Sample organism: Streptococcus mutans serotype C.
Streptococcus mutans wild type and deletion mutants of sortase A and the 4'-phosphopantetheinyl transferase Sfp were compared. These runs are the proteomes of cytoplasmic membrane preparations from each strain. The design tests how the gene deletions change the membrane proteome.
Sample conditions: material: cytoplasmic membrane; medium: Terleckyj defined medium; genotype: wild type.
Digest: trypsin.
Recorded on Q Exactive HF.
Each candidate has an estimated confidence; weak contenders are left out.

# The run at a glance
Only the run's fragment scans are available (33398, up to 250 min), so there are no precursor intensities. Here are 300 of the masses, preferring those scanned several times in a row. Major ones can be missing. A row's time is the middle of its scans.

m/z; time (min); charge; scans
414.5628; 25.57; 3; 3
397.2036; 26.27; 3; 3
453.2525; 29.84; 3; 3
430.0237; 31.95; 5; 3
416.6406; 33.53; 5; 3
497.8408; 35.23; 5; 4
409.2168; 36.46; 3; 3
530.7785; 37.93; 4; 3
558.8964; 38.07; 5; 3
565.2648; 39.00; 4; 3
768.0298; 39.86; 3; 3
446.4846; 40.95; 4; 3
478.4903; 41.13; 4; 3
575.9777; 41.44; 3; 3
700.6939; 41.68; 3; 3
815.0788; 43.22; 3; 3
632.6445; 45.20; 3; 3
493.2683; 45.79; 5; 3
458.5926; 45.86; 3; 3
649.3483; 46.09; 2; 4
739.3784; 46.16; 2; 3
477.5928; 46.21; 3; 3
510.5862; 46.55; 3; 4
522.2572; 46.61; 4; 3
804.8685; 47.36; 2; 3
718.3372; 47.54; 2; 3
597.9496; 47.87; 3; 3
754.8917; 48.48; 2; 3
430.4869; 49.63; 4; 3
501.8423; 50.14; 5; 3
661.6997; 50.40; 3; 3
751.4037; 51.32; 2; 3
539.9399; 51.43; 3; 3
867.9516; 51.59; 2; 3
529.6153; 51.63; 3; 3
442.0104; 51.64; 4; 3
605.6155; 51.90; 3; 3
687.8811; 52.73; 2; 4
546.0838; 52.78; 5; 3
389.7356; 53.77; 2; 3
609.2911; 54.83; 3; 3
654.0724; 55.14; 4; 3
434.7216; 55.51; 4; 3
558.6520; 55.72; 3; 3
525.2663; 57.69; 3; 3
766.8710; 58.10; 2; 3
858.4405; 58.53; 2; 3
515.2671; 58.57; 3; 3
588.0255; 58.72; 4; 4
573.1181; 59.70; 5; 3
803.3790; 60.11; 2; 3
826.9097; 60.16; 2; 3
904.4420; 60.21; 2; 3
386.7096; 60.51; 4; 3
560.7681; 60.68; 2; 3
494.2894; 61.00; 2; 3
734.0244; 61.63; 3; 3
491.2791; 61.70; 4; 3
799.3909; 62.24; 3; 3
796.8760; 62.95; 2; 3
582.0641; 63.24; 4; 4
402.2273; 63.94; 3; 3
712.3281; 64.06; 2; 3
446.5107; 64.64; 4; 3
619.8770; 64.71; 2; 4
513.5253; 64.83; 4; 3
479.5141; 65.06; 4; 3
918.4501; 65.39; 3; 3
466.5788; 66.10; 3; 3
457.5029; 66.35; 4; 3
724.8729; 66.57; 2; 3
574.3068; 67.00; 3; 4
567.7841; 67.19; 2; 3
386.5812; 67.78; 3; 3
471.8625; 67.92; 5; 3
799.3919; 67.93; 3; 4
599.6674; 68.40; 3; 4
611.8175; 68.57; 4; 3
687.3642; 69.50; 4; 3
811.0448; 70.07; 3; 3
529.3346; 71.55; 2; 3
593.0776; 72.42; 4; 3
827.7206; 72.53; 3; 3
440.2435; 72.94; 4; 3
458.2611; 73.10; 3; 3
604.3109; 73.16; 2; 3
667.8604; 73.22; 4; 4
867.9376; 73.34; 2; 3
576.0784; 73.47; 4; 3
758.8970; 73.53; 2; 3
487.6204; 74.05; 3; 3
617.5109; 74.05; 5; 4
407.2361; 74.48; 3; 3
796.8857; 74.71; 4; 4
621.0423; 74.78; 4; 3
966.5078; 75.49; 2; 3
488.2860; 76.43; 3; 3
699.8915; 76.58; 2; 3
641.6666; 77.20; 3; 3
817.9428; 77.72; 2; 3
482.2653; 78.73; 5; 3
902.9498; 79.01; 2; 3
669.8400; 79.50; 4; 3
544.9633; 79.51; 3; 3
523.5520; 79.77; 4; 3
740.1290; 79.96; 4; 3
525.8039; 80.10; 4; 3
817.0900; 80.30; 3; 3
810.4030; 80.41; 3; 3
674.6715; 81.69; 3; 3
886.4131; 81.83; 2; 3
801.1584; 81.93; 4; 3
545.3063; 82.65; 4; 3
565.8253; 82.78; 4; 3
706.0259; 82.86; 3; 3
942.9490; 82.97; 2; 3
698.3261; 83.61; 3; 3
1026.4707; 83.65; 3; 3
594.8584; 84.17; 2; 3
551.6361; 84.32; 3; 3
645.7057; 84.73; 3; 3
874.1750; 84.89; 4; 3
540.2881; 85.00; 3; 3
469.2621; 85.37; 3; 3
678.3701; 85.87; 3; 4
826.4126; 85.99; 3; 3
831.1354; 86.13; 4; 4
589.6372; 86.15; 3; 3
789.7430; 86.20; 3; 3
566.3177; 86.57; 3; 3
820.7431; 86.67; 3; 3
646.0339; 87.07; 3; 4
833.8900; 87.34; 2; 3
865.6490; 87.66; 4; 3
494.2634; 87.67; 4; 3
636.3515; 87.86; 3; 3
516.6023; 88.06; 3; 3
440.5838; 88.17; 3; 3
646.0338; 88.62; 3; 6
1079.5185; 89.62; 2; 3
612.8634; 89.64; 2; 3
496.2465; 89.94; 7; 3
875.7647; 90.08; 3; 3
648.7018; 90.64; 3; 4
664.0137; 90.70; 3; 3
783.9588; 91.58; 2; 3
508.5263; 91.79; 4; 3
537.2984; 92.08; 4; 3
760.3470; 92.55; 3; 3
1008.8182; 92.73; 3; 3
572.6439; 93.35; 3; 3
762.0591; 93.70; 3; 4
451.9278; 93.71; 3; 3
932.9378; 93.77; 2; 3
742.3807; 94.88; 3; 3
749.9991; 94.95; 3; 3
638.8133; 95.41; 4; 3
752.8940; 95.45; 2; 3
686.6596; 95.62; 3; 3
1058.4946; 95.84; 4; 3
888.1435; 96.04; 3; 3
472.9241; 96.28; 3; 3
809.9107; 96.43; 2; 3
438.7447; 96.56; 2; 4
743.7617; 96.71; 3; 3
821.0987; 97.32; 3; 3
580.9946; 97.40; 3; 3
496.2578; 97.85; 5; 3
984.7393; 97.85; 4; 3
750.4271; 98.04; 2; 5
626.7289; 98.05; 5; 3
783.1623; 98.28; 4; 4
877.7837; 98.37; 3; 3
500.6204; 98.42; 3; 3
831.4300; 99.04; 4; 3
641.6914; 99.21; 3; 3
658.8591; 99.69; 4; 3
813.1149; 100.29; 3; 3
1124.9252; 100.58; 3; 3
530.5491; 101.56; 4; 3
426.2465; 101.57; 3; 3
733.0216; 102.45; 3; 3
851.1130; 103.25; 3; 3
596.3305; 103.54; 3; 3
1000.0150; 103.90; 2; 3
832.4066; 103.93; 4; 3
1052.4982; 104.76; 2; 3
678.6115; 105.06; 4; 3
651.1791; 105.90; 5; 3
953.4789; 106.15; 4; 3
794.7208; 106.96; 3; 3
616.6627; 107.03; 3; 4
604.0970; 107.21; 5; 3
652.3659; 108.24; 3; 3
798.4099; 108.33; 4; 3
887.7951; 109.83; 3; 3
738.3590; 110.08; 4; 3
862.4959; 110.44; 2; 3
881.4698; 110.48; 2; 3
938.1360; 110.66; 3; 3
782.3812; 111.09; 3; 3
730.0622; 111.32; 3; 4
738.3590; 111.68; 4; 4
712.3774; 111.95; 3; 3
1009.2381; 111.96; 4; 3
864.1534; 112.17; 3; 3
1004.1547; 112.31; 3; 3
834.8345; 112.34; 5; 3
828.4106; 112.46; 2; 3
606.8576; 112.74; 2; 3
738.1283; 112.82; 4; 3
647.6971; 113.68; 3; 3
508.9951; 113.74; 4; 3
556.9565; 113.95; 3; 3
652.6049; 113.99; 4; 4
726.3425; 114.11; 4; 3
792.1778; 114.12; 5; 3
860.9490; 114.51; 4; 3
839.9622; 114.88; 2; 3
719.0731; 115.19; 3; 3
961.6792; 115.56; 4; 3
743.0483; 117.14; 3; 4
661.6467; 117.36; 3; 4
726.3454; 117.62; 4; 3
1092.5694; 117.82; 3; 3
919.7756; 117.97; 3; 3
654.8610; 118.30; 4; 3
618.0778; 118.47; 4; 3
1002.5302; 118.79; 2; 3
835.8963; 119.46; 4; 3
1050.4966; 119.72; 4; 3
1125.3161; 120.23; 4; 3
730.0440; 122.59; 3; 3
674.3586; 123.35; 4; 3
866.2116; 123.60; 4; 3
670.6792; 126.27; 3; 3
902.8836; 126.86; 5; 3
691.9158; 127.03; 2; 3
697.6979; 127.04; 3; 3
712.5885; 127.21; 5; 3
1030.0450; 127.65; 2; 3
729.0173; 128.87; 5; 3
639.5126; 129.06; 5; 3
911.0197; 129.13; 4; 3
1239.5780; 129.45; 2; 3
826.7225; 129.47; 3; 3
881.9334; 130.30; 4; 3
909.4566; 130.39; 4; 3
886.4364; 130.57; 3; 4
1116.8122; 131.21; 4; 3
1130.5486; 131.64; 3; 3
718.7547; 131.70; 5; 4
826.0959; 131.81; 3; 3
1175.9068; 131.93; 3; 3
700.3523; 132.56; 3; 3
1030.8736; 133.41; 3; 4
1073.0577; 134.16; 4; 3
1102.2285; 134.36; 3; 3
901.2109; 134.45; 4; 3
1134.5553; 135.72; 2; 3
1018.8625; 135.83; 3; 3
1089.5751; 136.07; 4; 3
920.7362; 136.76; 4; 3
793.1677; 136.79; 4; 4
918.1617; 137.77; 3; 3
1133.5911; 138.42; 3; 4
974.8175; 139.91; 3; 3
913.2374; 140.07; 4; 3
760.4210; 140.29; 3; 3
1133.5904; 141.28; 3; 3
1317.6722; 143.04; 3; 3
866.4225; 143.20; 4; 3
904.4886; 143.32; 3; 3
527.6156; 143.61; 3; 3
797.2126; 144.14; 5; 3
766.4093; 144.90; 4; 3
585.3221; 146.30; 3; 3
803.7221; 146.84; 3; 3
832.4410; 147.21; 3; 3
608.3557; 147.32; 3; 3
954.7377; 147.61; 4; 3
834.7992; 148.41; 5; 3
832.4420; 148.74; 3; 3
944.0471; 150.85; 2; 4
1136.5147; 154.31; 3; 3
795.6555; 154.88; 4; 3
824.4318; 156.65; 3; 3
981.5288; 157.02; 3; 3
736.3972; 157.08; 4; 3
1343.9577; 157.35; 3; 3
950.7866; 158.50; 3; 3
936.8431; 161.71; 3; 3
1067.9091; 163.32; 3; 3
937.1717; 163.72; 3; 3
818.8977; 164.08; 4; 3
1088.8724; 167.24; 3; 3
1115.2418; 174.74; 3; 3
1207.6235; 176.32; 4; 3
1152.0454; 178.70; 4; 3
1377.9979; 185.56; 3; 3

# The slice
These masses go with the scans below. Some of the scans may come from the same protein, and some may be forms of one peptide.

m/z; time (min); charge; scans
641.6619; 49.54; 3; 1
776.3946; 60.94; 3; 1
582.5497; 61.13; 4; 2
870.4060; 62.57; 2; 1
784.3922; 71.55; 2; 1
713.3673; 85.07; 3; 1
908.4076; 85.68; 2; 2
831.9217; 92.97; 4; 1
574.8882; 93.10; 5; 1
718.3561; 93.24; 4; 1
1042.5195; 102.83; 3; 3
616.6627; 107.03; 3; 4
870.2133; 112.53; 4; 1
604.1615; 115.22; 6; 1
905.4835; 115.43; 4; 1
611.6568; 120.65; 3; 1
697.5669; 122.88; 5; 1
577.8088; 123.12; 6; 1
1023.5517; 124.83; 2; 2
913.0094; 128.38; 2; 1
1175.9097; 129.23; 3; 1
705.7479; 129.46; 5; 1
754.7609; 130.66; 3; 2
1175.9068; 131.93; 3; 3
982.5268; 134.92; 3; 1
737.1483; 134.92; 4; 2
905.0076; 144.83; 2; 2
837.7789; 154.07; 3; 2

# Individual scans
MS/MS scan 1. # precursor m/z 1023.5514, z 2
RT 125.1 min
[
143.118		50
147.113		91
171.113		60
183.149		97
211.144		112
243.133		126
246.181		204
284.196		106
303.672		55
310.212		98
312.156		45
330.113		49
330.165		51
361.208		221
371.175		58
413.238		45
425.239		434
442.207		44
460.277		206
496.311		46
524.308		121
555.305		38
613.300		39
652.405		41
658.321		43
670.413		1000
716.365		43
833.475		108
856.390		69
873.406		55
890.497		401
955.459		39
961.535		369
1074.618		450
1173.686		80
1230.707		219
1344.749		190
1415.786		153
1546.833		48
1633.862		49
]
Best match: GLIESMANGVLAGYPIVDVK [almost certain]
Source protein: Elongation factor G (fusA, Q8DVV4)
Interpreted peaks: a(2) 143.118; y(1) 147.113; b(2) 171.113; internal PI-CO 183.149; internal PI 211.144; internal IE 243.133; y(2) 246.181; b(3) 284.196; internal PIV 310.212; internal IES-H2O 312.156; internal IES 330.165; y(3) 361.208; b(4) 413.238; internal PIVD 425.239; y(4) 460.277; internal PIVDV 524.308; b(6)-H2O 613.300; y(6)-H2O 652.405; y(6) 670.413; y(7) 833.475; b(9)-NH3 856.390; b(9) 873.406; y(8) 890.497; b(10)-NH3 955.459; y(9) 961.535; y(10) 1074.618; y(11) 1173.686; y(12) 1230.707; y(13) 1344.749; y(14) 1415.786; y(15) 1546.833; y(16) 1633.862

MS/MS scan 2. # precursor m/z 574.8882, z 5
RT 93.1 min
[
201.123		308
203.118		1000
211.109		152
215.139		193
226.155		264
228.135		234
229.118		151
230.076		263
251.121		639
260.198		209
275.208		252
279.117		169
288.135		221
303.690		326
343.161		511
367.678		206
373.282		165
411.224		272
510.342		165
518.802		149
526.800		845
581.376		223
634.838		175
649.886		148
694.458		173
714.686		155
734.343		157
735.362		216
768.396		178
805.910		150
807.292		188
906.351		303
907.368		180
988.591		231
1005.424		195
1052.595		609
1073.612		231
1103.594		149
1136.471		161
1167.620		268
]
Best match: GTFMMVFDHYEDVPKSVQEEIIKK [about even]
Source protein: Elongation factor G (fusA, Q8DVV4), if the peptide is right
Interpreted peaks: y(2) 275.208; b(3)-H2O 288.135; y(11) 2+ 649.886; y(19) 3+ 768.396; y(9) 1073.612
Apparently also in the isolation window: INDLTDPNM[Oxidation]LAHLLK [z=3] - b(2) 228.135; y(2) 260.198; b(3) 343.161; y(3) 373.282; y(4) 510.342; y(5) 581.376; y(6) 694.458; y(9) 1052.595; y(10) 1167.620

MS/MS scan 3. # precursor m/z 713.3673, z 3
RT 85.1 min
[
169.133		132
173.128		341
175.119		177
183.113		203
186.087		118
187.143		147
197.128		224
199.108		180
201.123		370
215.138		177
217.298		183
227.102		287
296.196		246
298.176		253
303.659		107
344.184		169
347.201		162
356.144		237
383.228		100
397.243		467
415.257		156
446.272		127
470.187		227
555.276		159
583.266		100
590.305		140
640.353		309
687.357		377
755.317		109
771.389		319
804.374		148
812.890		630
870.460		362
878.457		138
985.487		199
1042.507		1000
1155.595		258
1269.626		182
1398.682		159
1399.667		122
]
Best match: VTITVPEENLGDVMGHVTAR [almost certain]
Source protein: Elongation factor G (fusA, Q8DVV4)
Interpreted peaks: internal VP-CO 169.133; a(2) 173.128; y(1) 175.119; b(2)-H2O 183.113; internal TI-CO 187.143; internal VP 197.128; internal PE-CO 199.108; b(2) 201.123; internal TI 215.138; internal PE 227.102; b(3)-H2O 296.196; internal TVP 298.176; y(3) 347.201; internal PEE 356.144; b(4)-H2O 397.243; b(4) 415.257; y(4) 446.272; internal PEEN 470.187; y(6) 640.353; y(7) 771.389; y(15)-NH3 2+ 804.374; y(15) 2+ 812.890; y(8) 870.460; y(9) 985.487; y(10) 1042.507; y(11) 1155.595; y(12) 1269.626; y(13) 1398.682

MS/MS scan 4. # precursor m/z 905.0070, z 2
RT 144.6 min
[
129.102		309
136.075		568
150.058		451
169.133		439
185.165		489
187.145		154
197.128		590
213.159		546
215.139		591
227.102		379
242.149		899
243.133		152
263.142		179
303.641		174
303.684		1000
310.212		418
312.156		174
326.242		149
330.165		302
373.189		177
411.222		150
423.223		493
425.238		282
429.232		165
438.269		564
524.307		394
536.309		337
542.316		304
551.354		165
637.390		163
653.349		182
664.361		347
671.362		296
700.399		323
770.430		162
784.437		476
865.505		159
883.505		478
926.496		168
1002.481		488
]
Best match: VILESIEVPEPVIQLM [almost certain]
Source protein: Elongation factor G (fusA, Q8DVV4)
Interpreted peaks: y(1) 150.058; a(2) 185.165; b(2) 213.159; y(2) 263.142; internal PVI 310.212; internal LES-H2O 312.156; b(3) 326.242; internal LES 330.165; y(3)-H2O 373.189; internal VPEP 423.223; internal SIEV 429.232; internal PVIQ 438.269; b(5)-H2O 524.307; internal PEPVI 536.309; b(5) 542.316; internal PVIQL 551.354; b(6)-H2O 637.390; internal PEPVIQ 664.361; y(6) 700.399; b(7) 784.437; b(8)-H2O 865.505; b(8) 883.505; y(8) 926.496

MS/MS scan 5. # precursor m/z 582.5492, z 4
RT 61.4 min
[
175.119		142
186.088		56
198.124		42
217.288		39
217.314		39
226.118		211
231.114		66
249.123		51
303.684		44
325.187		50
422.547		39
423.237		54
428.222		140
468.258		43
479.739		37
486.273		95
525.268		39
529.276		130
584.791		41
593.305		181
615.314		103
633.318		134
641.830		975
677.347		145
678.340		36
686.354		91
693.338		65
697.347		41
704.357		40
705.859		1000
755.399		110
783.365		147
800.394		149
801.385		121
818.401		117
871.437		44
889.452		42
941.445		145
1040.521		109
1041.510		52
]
Best match: EFKVEANVGAPQVSYRETFR [almost certain]
Source protein: Elongation factor G (fusA, Q8DVV4)
Interpreted peaks: y(1) 175.119; internal AN 186.088; internal PQ-CO 198.124; internal PQ 226.118; a(2) 249.123; internal PQV 325.187; y(3) 423.237; y(10) 3+ 428.222; y(7) 2+ 479.739; b(4)-H2O 486.273; y(8) 2+ 529.276; y(9)-NH3 2+ 584.791; y(9) 2+ 593.305; b(5)-H2O 615.314; b(5) 633.318; y(10) 2+ 641.830; y(11) 2+ 677.347; b(6)-H2O 686.354; y(12)-NH3 2+ 697.347; b(6) 704.357; y(12) 2+ 705.859; y(13) 2+ 755.399; b(7)-H2O 800.394; b(7)-NH3 801.385; b(7) 818.401; y(6) 871.437; y(7)-NH3 941.445; y(8)-NH3 1040.521

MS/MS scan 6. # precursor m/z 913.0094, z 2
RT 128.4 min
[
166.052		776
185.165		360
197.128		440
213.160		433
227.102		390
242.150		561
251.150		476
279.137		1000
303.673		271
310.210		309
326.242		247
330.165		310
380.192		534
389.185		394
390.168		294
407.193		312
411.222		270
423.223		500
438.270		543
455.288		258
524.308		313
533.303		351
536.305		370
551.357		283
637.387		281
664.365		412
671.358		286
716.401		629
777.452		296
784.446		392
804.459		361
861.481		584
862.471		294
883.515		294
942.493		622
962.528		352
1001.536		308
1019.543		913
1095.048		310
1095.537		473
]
Relative to scan 4, this peptide measures about 16.00 Da heavier. Shared peaks include scan 4's b(2), b(3), b(7) and b(8). Moved by the same mass: scan 4's y(6) to 716.401, y(8) to 942.493.
Best match: VILESIEVPEPVIQLM[Oxidation] [almost certain]
Source protein: Elongation factor G (fusA, Q8DVV4)
Interpreted peaks: y(1) 166.052; a(2) 185.165; b(2) 213.160; y(2) 279.137; internal PVI 310.210; b(3) 326.242; internal LES 330.165; y(3)-H2O 389.185; y(3)-NH3 390.168; y(3) 407.193; internal VPEP 423.223; internal PVIQ 438.270; b(4) 455.288; b(5)-H2O 524.308; internal PEPVI 536.305; internal PVIQL 551.357; b(6)-H2O 637.387; internal PEPVIQ 664.365; y(6) 716.401; b(7) 784.446; b(8) 883.515; y(8) 942.493

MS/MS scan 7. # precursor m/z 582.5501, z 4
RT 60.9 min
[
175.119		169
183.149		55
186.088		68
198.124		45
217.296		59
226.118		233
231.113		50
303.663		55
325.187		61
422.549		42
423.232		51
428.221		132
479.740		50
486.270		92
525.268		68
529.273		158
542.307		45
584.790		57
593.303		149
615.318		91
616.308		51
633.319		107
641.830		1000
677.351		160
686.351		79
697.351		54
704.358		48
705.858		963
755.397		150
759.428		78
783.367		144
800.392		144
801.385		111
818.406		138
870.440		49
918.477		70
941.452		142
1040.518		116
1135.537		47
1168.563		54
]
Same precursor as scan 5. Recurring here: scan 5's y(7) 2+, y(8) 2+, y(9) 2+, y(10) 2+, y(10) 3+, y(11) 2+, y(12) 2+ and y(13) 2+.
Best match: EFKVEANVGAPQVSYRETFR [almost certain]
Source protein: Elongation factor G (fusA, Q8DVV4)
Interpreted peaks: y(1) 175.119; internal AN 186.088; internal PQ-CO 198.124; internal PQ 226.118; internal PQV 325.187; y(3) 423.232; y(10) 3+ 428.221; y(7) 2+ 479.740; b(4)-H2O 486.270; y(8) 2+ 529.273; y(9)-NH3 2+ 584.790; y(9) 2+ 593.303; b(5)-H2O 615.318; b(5) 633.319; y(10) 2+ 641.830; y(11) 2+ 677.351; b(6)-H2O 686.351; y(12)-NH3 2+ 697.351; b(6) 704.358; y(12) 2+ 705.858; y(13) 2+ 755.397; b(7)-H2O 800.392; b(7)-NH3 801.385; b(7) 818.406; y(7)-NH3 941.452; y(8)-NH3 1040.518; y(9)-NH3 1168.563

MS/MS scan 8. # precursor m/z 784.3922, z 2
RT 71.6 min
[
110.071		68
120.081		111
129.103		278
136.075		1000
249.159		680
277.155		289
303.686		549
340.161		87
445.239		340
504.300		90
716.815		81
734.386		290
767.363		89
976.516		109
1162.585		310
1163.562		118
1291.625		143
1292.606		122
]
Best match: YLEGEEITETE[Methyl]LK [less likely]
Source protein: Elongation factor G (fusA, Q8DVV4), if the peptide is right
Interpreted peaks: y(1)-H2O 129.103; immonium Y 136.075; a(2) 249.159; b(2) 277.155; y(4) 504.300; y(6) 734.386; y(8) 976.516; y(10) 1162.585; y(11) 1291.625

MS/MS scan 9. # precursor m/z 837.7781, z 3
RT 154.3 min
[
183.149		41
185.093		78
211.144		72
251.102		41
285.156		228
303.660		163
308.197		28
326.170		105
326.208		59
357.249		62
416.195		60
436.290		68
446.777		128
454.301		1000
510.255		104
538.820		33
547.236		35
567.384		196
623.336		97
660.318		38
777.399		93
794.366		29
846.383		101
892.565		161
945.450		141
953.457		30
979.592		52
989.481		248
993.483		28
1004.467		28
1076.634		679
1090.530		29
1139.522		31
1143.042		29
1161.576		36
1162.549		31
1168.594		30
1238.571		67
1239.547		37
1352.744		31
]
Best match: GVQMMLDAVVDYLPSPLDIPPIK [almost certain]
Source protein: Elongation factor G (fusA, Q8DVV4)
Interpreted peaks: internal LP-CO 183.149; internal PS 185.093; internal LP 211.144; b(3) 285.156; internal IPP 308.197; internal PLD 326.170; y(3) 357.249; b(4) 416.195; y(4)-H2O 436.290; y(8) 2+ 446.777; y(4) 454.301; internal PSPLD 510.255; y(10) 2+ 538.820; b(5) 547.236; y(5) 567.384; internal PSPLDI 623.336; b(6) 660.318; b(8) 846.383; b(9) 945.450; y(10) 1076.634

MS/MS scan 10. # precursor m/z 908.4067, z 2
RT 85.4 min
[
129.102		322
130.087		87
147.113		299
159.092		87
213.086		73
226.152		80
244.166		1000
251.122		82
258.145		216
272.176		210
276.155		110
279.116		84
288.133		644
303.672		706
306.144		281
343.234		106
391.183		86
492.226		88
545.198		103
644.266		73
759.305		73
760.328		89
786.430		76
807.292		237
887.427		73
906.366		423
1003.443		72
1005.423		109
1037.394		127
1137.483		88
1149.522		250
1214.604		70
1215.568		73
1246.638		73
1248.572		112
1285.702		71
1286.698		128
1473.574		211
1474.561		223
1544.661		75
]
Best match: GTFMMVFDHYEDVPK [almost certain]
Source protein: Elongation factor G (fusA, Q8DVV4)
Interpreted peaks: y(1)-H2O 129.102; y(1)-NH3 130.087; y(1) 147.113; y(2) 244.166; internal FM-CO 251.122; internal FM 279.116; b(3)-H2O 288.133; b(3) 306.144; y(3) 343.234; internal DHYE 545.198; y(7) 887.427; y(9) 1149.522; b(12) 1473.574

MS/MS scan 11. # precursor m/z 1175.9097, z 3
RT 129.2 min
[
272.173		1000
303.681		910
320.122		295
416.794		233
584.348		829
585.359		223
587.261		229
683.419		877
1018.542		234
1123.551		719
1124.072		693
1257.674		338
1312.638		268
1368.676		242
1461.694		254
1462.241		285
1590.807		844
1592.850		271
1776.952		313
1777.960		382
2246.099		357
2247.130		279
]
Best match: GQFGDVWIEFTPN[Deamidated]EEGKGFEFENAIVGGVVPR [highly likely]
Source protein: Elongation factor G (fusA, Q8DVV4)
Interpreted peaks: y(2) 272.173; internal FGD 320.122; y(6) 584.348; y(7) 683.419; y(21) 2+ 1123.551; y(12) 1257.674; y(25) 2+ 1368.676; y(26) 2+ 1461.694; y(15) 1590.807; y(21) 2246.099

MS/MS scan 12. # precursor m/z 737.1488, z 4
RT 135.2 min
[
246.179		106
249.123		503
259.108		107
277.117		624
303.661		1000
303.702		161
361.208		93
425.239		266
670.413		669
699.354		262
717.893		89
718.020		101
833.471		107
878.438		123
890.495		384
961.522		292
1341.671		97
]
Relative to scan 1, the neutral mass is about 899.48 Da heavier. The peaks in common include scan 1's y(2), y(3), y(6), y(7), y(8) and y(9).
Best match: EFVPAVEKGLIESMANGVLAGYPIVDVK [highly likely]
Source protein: Elongation factor G (fusA, Q8DVV4)
Interpreted peaks: y(2) 246.179; a(2) 249.123; b(2)-H2O 259.108; b(2) 277.117; y(3) 361.208; internal PIVD 425.239; y(6) 670.413; y(7) 833.471; b(17)-NH3 2+ 878.438; y(8) 890.495; y(9) 961.522; b(26)-H2O 2+ 1341.671

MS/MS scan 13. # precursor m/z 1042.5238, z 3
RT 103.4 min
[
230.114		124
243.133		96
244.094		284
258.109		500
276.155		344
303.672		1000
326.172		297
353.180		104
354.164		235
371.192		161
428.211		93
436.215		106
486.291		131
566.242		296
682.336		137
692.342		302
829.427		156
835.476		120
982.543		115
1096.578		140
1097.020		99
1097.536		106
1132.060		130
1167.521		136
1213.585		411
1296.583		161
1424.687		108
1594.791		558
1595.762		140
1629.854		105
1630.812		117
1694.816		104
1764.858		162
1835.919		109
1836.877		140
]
Best match: QEIETVYAGDIAAAVGLKETTTGDSLTDEK [highly likely]
Source protein: Elongation factor G (fusA, Q8DVV4)
Interpreted peaks: a(2) 230.114; internal EI 243.133; internal AGD 244.094; b(2) 258.109; y(2) 276.155; b(3)-H2O 353.180; b(3)-NH3 354.164; b(3) 371.192; b(6)-H2O 682.336; y(6) 692.342; y(23) 2+ 1132.060; y(11) 1167.521; y(24) 2+ 1213.585; y(12) 1296.583; y(13) 1424.687; y(15) 1594.791; y(17) 1764.858; y(18) 1835.919

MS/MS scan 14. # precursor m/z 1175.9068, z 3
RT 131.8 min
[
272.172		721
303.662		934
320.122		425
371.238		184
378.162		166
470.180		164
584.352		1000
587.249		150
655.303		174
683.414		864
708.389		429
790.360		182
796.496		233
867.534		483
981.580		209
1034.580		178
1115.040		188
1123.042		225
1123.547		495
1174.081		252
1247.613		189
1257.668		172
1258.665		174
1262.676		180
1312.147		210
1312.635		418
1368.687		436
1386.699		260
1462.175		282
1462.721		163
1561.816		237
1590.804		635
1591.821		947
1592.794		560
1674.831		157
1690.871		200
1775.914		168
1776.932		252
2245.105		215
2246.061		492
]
Best match: GQFGDVWIEFTPNEEGKGFEFEN[Deamidated]AIVGGVVPR [less likely]; else GQFGDVWIEFTPN[Deamidated]EEGKGFEFENAIVGGVVPR [less likely]
These differ only in where the modification sits.
Source protein: Elongation factor G (fusA, Q8DVV4), if the peptide is right
Interpreted peaks, taking the likeliest candidate: y(2) 272.172; internal FGD 320.122; y(3) 371.238; y(6) 584.352; b(6)-NH3 587.249; internal PNEEGK 655.303; y(7) 683.414; b(7) 790.360; y(8) 796.496; y(9) 867.534; y(21)-NH3 2+ 1115.040; y(21) 2+ 1123.547; y(22) 2+ 1174.081; y(23) 2+ 1247.613; y(12) 1258.665; y(24) 2+ 1312.147; y(25) 2+ 1368.687; y(15) 1591.821; y(17) 1776.932

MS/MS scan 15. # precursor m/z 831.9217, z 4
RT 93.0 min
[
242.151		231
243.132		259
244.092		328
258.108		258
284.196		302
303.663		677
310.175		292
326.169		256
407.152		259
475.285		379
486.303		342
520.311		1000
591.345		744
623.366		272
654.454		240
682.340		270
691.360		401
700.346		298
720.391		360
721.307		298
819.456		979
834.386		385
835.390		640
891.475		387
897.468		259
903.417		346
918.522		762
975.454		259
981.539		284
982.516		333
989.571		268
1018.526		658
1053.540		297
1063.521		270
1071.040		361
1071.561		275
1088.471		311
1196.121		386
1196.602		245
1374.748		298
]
Best match: QEIETVYAGDIAAAVGLKETTTGDSLTDEKAK [highly likely]
Source protein: Elongation factor G (fusA, Q8DVV4)
Interpreted peaks: internal AAV 242.151; internal AGD 244.092; b(2) 258.108; internal YAGD 407.152; y(4) 475.285; b(6)-H2O 682.340; y(6) 691.360; b(6) 700.346; y(8) 891.475; y(17) 2+ 897.468; y(19) 2+ 982.516; y(21) 2+ 1053.540; y(10) 1063.521; b(10)-H2O 1088.471; y(24) 2+ 1196.121

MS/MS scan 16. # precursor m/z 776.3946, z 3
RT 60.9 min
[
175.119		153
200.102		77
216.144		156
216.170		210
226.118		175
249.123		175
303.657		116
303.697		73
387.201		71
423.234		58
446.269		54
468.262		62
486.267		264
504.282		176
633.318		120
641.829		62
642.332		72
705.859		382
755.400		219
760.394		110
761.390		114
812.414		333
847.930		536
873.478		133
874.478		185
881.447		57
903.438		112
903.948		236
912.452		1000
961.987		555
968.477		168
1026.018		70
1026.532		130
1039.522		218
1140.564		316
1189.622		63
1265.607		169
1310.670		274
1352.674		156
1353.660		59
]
Same neutral mass as scan 5, at another charge and at about the same time. Shared peaks include that scan's b(5), y(1), y(3), y(10) 2+ and y(12) 2+.
Best match: EFKVEANVGAPQVSYRETFR [almost certain]
Source protein: Elongation factor G (fusA, Q8DVV4)
Interpreted peaks: y(1) 175.119; internal PQ 226.118; a(2) 249.123; b(3)-H2O 387.201; y(3) 423.234; b(4)-H2O 486.267; b(4) 504.282; b(5) 633.318; y(10) 2+ 641.829; y(10) 2+ M+1 642.332; y(12) 2+ 705.859; y(14) 2+ 812.414; y(15) 2+ 847.930; y(16)-NH3 2+ 903.948; y(16) 2+ 912.452; y(17) 2+ 961.987; y(8)-H2O 1039.522; b(13)-NH3 1352.674

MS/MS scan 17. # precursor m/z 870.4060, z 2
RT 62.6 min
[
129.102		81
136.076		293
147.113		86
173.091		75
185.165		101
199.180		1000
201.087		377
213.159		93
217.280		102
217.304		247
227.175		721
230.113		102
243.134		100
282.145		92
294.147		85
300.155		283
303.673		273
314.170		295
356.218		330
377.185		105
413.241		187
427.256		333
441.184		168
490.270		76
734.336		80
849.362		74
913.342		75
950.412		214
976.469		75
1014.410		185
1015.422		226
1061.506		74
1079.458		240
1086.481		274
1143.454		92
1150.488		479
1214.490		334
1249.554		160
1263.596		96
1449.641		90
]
Best match: LIEAVAETDEDLM[Oxidation]M[Oxidation]K [almost certain]
Source protein: Elongation factor G (fusA, Q8DVV4)
Interpreted peaks: y(1)-H2O 129.102; y(1) 147.113; a(2) 199.180; b(2) 227.175; internal EAV-H2O 282.145; y(2) 294.147; internal EAV 300.155; internal IEA 314.170; b(3) 356.218; y(3)-CH4SO 377.185; internal IEAV 413.241; b(4) 427.256; y(3) 441.184; y(4)-CH4SO 490.270; y(6)-CH4SO 734.336; y(7)-CH4SO 849.362; y(8)-CH4SO 950.412; y(8) 1014.410; y(9)-CH4SO 1079.458; y(9) 1143.454; y(10)-CH4SO 1150.488; y(10) 1214.490; y(11)-CH4SO 1249.554; y(13)-CH4SO 1449.641

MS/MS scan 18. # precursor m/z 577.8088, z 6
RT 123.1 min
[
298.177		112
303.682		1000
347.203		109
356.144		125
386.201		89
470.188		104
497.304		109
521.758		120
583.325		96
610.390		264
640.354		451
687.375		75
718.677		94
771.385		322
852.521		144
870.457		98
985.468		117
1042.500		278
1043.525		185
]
Compared with scan 3, the neutral mass is about 1323.73 Da heavier. The peaks in common include scan 3's y(3), y(6), y(7), y(8) and y(10).
Best match: TAKPVILEPMMLVTITVPEENLGDVMGHVTAR [highly likely]
Source protein: Elongation factor G (fusA, Q8DVV4)
Interpreted peaks: internal TVP 298.177; y(3) 347.203; internal PEE 356.144; y(7) 2+ 386.201; internal PEEN 470.188; b(5) 497.304; y(10) 2+ 521.758; y(5) 583.325; b(6) 610.390; y(6) 640.354; y(7) 771.385; b(8) 852.521; y(8) 870.457; y(10) 1042.500

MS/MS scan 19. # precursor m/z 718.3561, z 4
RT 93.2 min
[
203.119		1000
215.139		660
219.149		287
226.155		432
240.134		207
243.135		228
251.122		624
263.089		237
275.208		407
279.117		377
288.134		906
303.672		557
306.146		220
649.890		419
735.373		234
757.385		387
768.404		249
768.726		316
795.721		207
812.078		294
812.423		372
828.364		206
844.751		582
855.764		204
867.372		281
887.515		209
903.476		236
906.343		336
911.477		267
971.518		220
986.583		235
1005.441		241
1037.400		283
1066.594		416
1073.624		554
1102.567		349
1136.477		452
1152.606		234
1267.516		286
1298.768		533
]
Best match: GTFMMVFDHYEDVPKSVQEEIIKK [highly likely]
Source protein: Elongation factor G (fusA, Q8DVV4)
Interpreted peaks: y(2) 275.208; b(3)-H2O 288.134; b(3) 306.146; y(11) 2+ 649.890; y(18) 3+ 735.373; y(19) 3+ 768.404; y(20) 3+ 812.078; y(21) 3+ 855.764; y(7) 887.515; y(16) 2+ 971.518; y(8) 986.583; y(9) 1073.624; y(18) 2+ 1102.567; y(11) 1298.768

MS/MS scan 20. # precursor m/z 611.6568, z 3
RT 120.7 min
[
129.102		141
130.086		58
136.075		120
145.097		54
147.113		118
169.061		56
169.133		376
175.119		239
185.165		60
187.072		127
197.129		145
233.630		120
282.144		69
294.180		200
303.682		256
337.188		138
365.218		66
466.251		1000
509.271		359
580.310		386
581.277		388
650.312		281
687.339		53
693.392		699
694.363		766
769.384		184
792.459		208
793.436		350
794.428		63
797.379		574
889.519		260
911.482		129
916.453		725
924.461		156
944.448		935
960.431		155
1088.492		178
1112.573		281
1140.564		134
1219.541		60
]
Best match: ATINVEFFPVLAGSAFK + a sodium ion in place of a proton (+21.982 Da) (site open) [highly likely]
Source protein: Elongation factor G (fusA, Q8DVV4)
Interpreted peaks: y(1)-H2O 129.102; y(1)-NH3 130.086; a(2) 145.097; y(1) 147.113; internal PV-CO 169.133; internal PV 197.129; y(6)-NH3 2+ 282.144; y(2) 294.180; y(3) 365.218; y(5) 509.271; y(6) 580.310; b(6) 650.312; y(7) 693.392; a(7) 769.384; y(8) 792.459; b(7) 797.379; y(9) 889.519; a(8) 916.453; b(8) 944.448; a(10) 1112.573; b(10) 1140.564

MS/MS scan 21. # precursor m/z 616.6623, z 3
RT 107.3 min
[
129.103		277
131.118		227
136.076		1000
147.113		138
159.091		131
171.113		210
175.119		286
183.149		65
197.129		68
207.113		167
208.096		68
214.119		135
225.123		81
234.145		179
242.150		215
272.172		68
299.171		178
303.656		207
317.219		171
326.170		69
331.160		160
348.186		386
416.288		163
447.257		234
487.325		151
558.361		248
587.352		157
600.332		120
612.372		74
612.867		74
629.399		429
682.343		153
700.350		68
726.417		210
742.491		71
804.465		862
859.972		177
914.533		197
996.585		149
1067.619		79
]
Best match: QEIETVYAGDIAAAVGLK [highly likely]
Source protein: Elongation factor G (fusA, Q8DVV4)
Interpreted peaks: y(1)-H2O 129.103; immonium Y 136.076; y(1) 147.113; internal AAA 214.119; internal AAV 242.150; internal AAVG 299.171; y(3) 317.219; y(4) 416.288; y(5) 487.325; y(6) 558.361; y(7)-NH3 612.372; y(7) 629.399; b(6)-H2O 682.343; b(6) 700.350; y(8) 742.491; y(10) 914.533

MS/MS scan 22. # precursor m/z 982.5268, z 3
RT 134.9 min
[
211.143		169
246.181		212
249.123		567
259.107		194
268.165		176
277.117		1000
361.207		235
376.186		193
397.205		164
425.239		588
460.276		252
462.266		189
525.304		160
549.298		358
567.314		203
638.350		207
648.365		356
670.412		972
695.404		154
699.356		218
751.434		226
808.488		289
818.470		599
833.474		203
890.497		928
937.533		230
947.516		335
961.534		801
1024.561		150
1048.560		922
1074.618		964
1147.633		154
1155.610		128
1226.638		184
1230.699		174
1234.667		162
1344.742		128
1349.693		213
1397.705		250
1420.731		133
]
Same neutral mass as scan 12, in a different charge state and at about the same time. Shared peaks include that scan's b(2), y(2), y(3), y(6), y(7), y(8) and y(9).
Best match: EFVPAVEKGLIESMANGVLAGYPIVDVK [highly likely]
Source protein: Elongation factor G (fusA, Q8DVV4)
Interpreted peaks: internal PI 211.143; y(2) 246.181; a(2) 249.123; b(2)-H2O 259.107; internal VPA 268.165; b(2) 277.117; y(3) 361.207; b(3) 376.186; internal PAVE 397.205; internal PIVD 425.239; y(4) 460.276; internal PAVEK 525.304; y(6) 670.412; y(7) 833.474; y(8) 890.497; y(9) 961.534; y(10) 1074.618; y(12) 1230.699; y(13) 1344.742

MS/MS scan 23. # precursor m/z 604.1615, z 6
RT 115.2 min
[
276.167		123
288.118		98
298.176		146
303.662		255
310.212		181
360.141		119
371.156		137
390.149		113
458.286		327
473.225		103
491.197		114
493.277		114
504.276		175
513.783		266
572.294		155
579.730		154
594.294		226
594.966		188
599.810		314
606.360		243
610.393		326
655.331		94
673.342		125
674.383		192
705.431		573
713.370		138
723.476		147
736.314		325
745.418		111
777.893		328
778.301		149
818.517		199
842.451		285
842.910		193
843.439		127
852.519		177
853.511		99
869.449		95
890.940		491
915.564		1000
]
Best match: TAKPVILEPMMLVTITVPEENLGDVMGHVTARR picked at isotope +2 [highly likely]
Source protein: Elongation factor G (fusA, Q8DVV4)
Interpreted peaks: internal TVP 298.176; internal PVI 310.212; internal PMM 360.141; internal PMML 473.225; y(9) 2+ 513.783; internal PMMLV 572.294; y(16) 3+ 594.294; y(11) 2+ 599.810; b(6) 610.393; internal PMMLVT 673.342; y(13) 2+ 713.370; b(7) 723.476; y(14) 2+ 777.893; b(8) 852.519; y(16) 2+ 890.940

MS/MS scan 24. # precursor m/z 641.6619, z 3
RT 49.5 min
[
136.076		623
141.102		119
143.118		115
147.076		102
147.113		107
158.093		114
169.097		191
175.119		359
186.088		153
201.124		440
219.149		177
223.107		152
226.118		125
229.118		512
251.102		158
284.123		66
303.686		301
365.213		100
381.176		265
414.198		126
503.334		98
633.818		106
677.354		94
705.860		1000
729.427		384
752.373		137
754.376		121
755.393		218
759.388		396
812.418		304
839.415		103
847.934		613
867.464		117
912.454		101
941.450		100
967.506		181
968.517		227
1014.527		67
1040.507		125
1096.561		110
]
Compared with scan 16, this peptide measures about 404.20 Da lighter. Recurring here: that scan's y(1), y(12) 2+, y(14) 2+, y(15) 2+ and y(16) 2+. Moved by the same mass: scan 16's b(5) to 229.118 (b(2) here).
Best match: VEANVGAPQVSYRETFR [highly likely]
Source protein: Elongation factor G (fusA, Q8DVV4)
Interpreted peaks: immonium Y 136.076; internal AP-CO 141.102; y(1)-NH3 158.093; internal AP 169.097; y(1) 175.119; internal AN 186.088; a(2) 201.124; internal SY-CO 223.107; internal PQ 226.118; b(2) 229.118; internal SY 251.102; b(4) 414.198; y(11) 2+ 677.354; y(12) 2+ 705.860; y(13) 2+ 755.393; y(14) 2+ 812.418; y(15)-NH3 2+ 839.415; y(15) 2+ 847.934; y(16) 2+ 912.454; y(7)-NH3 941.450; y(8)-NH3 1040.507

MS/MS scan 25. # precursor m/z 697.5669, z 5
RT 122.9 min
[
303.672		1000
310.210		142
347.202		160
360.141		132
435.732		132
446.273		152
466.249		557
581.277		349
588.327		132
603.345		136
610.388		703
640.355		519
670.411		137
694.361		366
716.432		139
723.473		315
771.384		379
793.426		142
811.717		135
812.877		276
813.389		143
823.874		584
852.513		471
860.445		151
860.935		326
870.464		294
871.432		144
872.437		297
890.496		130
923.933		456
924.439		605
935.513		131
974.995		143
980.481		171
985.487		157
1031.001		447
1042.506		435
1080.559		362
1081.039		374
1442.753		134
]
Best match: TAKPVILEPMMLVTITVPEENLGDVMGHVTAR plus a sodium ion in place of a proton (+21.982 Da), site not determined [about even]
Source protein: Elongation factor G (fusA, Q8DVV4), if the peptide is right
Interpreted peaks: internal PVI 310.210; y(3) 347.202; internal PMM 360.141; y(8) 2+ 435.732; y(4) 446.273; b(6) 610.388; y(6) 640.355; b(7) 723.473; y(7) 771.384; y(15) 2+ 823.874; b(8) 852.513; y(8) 870.464; y(17) 2+ 923.933; y(17) 2+ M+1 924.439; y(18) 2+ 980.481; y(9) 985.487; y(19) 2+ 1031.001; y(10) 1042.506

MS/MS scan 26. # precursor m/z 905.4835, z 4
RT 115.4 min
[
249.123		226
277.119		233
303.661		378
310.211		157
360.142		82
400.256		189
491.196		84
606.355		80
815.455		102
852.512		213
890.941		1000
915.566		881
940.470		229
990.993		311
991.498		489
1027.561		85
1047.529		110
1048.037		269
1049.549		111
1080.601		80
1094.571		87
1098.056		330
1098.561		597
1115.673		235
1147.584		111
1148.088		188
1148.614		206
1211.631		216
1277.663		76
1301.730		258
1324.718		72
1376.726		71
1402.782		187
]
Best match: TAKPVILEPMMLVTITVPEENLGDVMGHVTARR picked at isotope +1 [highly likely]
Source protein: Elongation factor G (fusA, Q8DVV4)
Interpreted peaks: internal PVI 310.211; b(8) 852.512; y(16) 2+ 890.941; y(17) 2+ 940.470; y(18) 2+ 990.993; y(18) 2+ M+1 991.498; y(19) 2+ 1047.529; y(19) 2+ M+1 1048.037; b(10) 1080.601; y(20) 2+ 1098.056; y(20) 2+ M+1 1098.561; y(21) 2+ 1147.584; y(21) 2+ M+1 1148.088; b(32) 3+ 1148.614; b(11) 1211.631; b(12) 1324.718

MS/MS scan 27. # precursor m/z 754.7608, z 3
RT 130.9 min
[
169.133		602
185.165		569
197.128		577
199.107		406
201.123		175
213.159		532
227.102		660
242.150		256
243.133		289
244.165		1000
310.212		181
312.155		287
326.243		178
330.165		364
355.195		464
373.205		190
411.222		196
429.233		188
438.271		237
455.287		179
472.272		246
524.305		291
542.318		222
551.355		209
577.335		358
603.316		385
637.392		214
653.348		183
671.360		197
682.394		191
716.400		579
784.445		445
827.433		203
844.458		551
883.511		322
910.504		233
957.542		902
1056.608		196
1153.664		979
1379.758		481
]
Against scan 4, this peptide measures about 453.26 Da heavier. The peaks in common include that scan's b(2), b(3), b(5), b(7) and b(8). Shifted by that mass: scan 4's y(1) to 603.316 (y(5) here), y(2) to 716.400 (y(6) here), y(6) to 1153.664 (y(10) here), y(8) to 1379.758 (y(12) here).
Best match: VILESIEVPEPVIQLMVEPK [almost certain]
Source protein: Elongation factor G (fusA, Q8DVV4)
Interpreted peaks: internal VP-CO 169.133; a(2) 185.165; internal VP 197.128; internal PE-CO 199.107; internal SI 201.123; b(2) 213.159; internal PE 227.102; internal IQ 242.150; internal LE 243.133; y(2) 244.165; internal PVI 310.212; internal LES-H2O 312.155; b(3) 326.243; internal LES 330.165; y(3)-H2O 355.195; y(3) 373.205; internal SIEV 429.233; internal PVIQ 438.271; b(4) 455.287; y(4) 472.272; b(5)-H2O 524.305; b(5) 542.318; internal PVIQL 551.355; y(10) 2+ 577.335; y(5) 603.316; b(6)-H2O 637.392; internal PVIQLM 682.394; y(6) 716.400; b(7) 784.445; y(7)-NH3 827.433; y(7) 844.458; b(8) 883.511; y(8) 957.542; y(9) 1056.608; y(10) 1153.664; y(12) 1379.758

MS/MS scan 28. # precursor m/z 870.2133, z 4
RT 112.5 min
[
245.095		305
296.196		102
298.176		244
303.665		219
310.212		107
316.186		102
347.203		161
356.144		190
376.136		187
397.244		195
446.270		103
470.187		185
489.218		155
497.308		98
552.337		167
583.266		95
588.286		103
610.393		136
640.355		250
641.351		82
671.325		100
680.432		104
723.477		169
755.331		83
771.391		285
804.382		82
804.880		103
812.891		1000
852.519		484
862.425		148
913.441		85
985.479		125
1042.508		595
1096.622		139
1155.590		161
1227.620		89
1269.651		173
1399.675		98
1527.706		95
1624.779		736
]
Compared with scan 18, this peptide measures about 16.01 Da heavier. The peaks in common include scan 18's b(5), b(6), b(8), y(3), y(6), y(7) and y(10).
Best match: TAKPVILEPM[Oxidation]MLVTITVPEENLGDVMGHVTAR [more likely than not]; else TAKPVILEPMM[Oxidation]LVTITVPEENLGDVMGHVTAR [less likely]
These differ only in where the modification sits.
Source protein: Elongation factor G (fusA, Q8DVV4)
Interpreted peaks, taking the likeliest candidate: internal PM[Oxidation] 245.095; internal TVP 298.176; internal PVI 310.212; internal TIT 316.186; y(3) 347.203; internal PEE 356.144; internal PM[Oxidation]M 376.136; y(4) 446.270; internal PEEN 470.187; internal PM[Oxidation]ML 489.218; b(5) 497.308; internal PVILE 552.337; internal PM[Oxidation]MLV 588.286; b(6) 610.393; y(6) 640.355; b(7) 723.477; y(7) 771.391; y(15)-NH3 2+ 804.382; y(15)-NH3 2+ M+1 804.880; y(15) 2+ 812.891; b(8) 852.519; y(16) 2+ 862.425; y(9) 985.479; y(10) 1042.508; b(10) 1096.622; y(11) 1155.590; y(12) 1269.651; y(14) 1527.706; y(15) 1624.779

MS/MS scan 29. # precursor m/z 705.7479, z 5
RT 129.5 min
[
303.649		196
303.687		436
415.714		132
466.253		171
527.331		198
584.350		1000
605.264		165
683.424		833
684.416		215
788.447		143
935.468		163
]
Best match: GQFGDVWIEFTPNEEGKGFEFENAIVGGVVPR [about even]
Source protein: Elongation factor G (fusA, Q8DVV4), if the peptide is right
Interpreted peaks: y(5) 527.331; y(6) 584.350; y(7) 683.424

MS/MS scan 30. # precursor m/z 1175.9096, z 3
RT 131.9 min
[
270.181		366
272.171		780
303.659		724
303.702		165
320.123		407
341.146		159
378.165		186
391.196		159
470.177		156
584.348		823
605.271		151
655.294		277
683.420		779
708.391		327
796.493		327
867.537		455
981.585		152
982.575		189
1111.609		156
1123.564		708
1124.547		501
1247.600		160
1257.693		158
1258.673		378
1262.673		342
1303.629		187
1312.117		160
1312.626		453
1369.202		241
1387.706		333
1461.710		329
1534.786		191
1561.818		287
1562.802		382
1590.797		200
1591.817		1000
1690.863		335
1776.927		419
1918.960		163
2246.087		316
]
Same precursor as scan 11, but 3 min later. A modification may sit on another residue here, which would move the fragments between the two sites. Recurring here: that scan's y(2), y(6), y(7), y(21), y(21) 2+ and y(26) 2+.
Best match: GQFGDVWIEFTPNEEGKGFEFEN[Deamidated]AIVGGVVPR [highly likely]
Source protein: Elongation factor G (fusA, Q8DVV4)
Interpreted peaks: internal IVG 270.181; y(2) 272.171; internal FGD 320.123; internal PNE 341.146; internal EFT 378.165; y(6) 584.348; y(7) 683.420; y(8) 796.493; y(9) 867.537; y(10) 982.575; y(11) 1111.609; y(21) 2+ 1123.564; y(23) 2+ 1247.600; y(12) 1258.673; y(24)-NH3 2+ 1303.629; y(24) 2+ 1312.117; y(24) 2+ M+1 1312.626; y(13) 1387.706; y(26) 2+ 1461.710; y(14) 1534.786; y(15) 1591.817; y(17) 1776.927; y(21) 2246.087

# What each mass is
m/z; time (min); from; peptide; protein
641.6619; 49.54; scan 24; VEANVGAPQVSYRETFR; fusA
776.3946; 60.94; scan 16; EFKVEANVGAPQVSYRETFR; fusA
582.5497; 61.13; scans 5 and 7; EFKVEANVGAPQVSYRETFR; fusA
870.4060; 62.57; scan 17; LIEAVAETDEDLM[Oxidation]M[Oxidation]K; fusA
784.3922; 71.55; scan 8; YLEGEEITETE[Methyl]LK (only a guess); fusA, if the peptide is right
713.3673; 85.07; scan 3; VTITVPEENLGDVMGHVTAR; fusA
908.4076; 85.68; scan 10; GTFMMVFDHYEDVPK; fusA
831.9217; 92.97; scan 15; QEIETVYAGDIAAAVGLKETTTGDSLTDEKAK; fusA
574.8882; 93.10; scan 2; GTFMMVFDHYEDVPKSVQEEIIKK (uncertain); fusA, if the peptide is right
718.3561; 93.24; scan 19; GTFMMVFDHYEDVPKSVQEEIIKK; fusA
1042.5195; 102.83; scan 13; QEIETVYAGDIAAAVGLKETTTGDSLTDEK; fusA
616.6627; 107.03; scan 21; QEIETVYAGDIAAAVGLK; fusA
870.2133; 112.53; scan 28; TAKPVILEPM[Oxidation]MLVTITVPEENLGDVMGHVTAR (site uncertain); fusA
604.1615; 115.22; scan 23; TAKPVILEPMMLVTITVPEENLGDVMGHVTARR picked at isotope +2; fusA
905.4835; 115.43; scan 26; TAKPVILEPMMLVTITVPEENLGDVMGHVTARR picked at isotope +1; fusA
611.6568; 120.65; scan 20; ATINVEFFPVLAGSAFK, carrying a sodium ion in place of a proton (+21.982 Da) at an undetermined site; fusA
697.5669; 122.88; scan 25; TAKPVILEPMMLVTITVPEENLGDVMGHVTAR and a sodium ion in place of a proton (+21.982 Da), position not fixed by the fragments (only a guess); fusA, if the peptide is right
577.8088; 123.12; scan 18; TAKPVILEPMMLVTITVPEENLGDVMGHVTAR; fusA
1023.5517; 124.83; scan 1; GLIESMANGVLAGYPIVDVK; fusA
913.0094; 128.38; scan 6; VILESIEVPEPVIQLM[Oxidation]; fusA
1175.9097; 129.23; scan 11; GQFGDVWIEFTPN[Deamidated]EEGKGFEFENAIVGGVVPR; fusA
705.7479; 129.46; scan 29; GQFGDVWIEFTPNEEGKGFEFENAIVGGVVPR (uncertain); fusA, if the peptide is right
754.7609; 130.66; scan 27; VILESIEVPEPVIQLMVEPK; fusA
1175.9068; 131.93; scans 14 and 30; GQFGDVWIEFTPNEEGKGFEFEN[Deamidated]AIVGGVVPR; fusA
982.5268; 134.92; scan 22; EFVPAVEKGLIESMANGVLAGYPIVDVK; fusA
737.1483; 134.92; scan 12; EFVPAVEKGLIESMANGVLAGYPIVDVK; fusA
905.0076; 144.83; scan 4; VILESIEVPEPVIQLM; fusA
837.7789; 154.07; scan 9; GVQMMLDAVVDYLPSPLDIPPIK; fusA

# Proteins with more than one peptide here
- Scans 1, 3, 4, 5, 6, 7, 9, 10, 11, 12, 13, 15, 16, 17, 18, 19, 20, 21, 22, 23, 24, 26, 27, 28 and 30: 18 peptides of Elongation factor G (fusA, Q8DVV4). These scans cover residues 214-228, 247-263, 266-288, 363-414, 467-486, 503-562, 594-626 and 665-688 of its 693 residues. Scans 2, 8, 14, 25 and 29 may belong here too.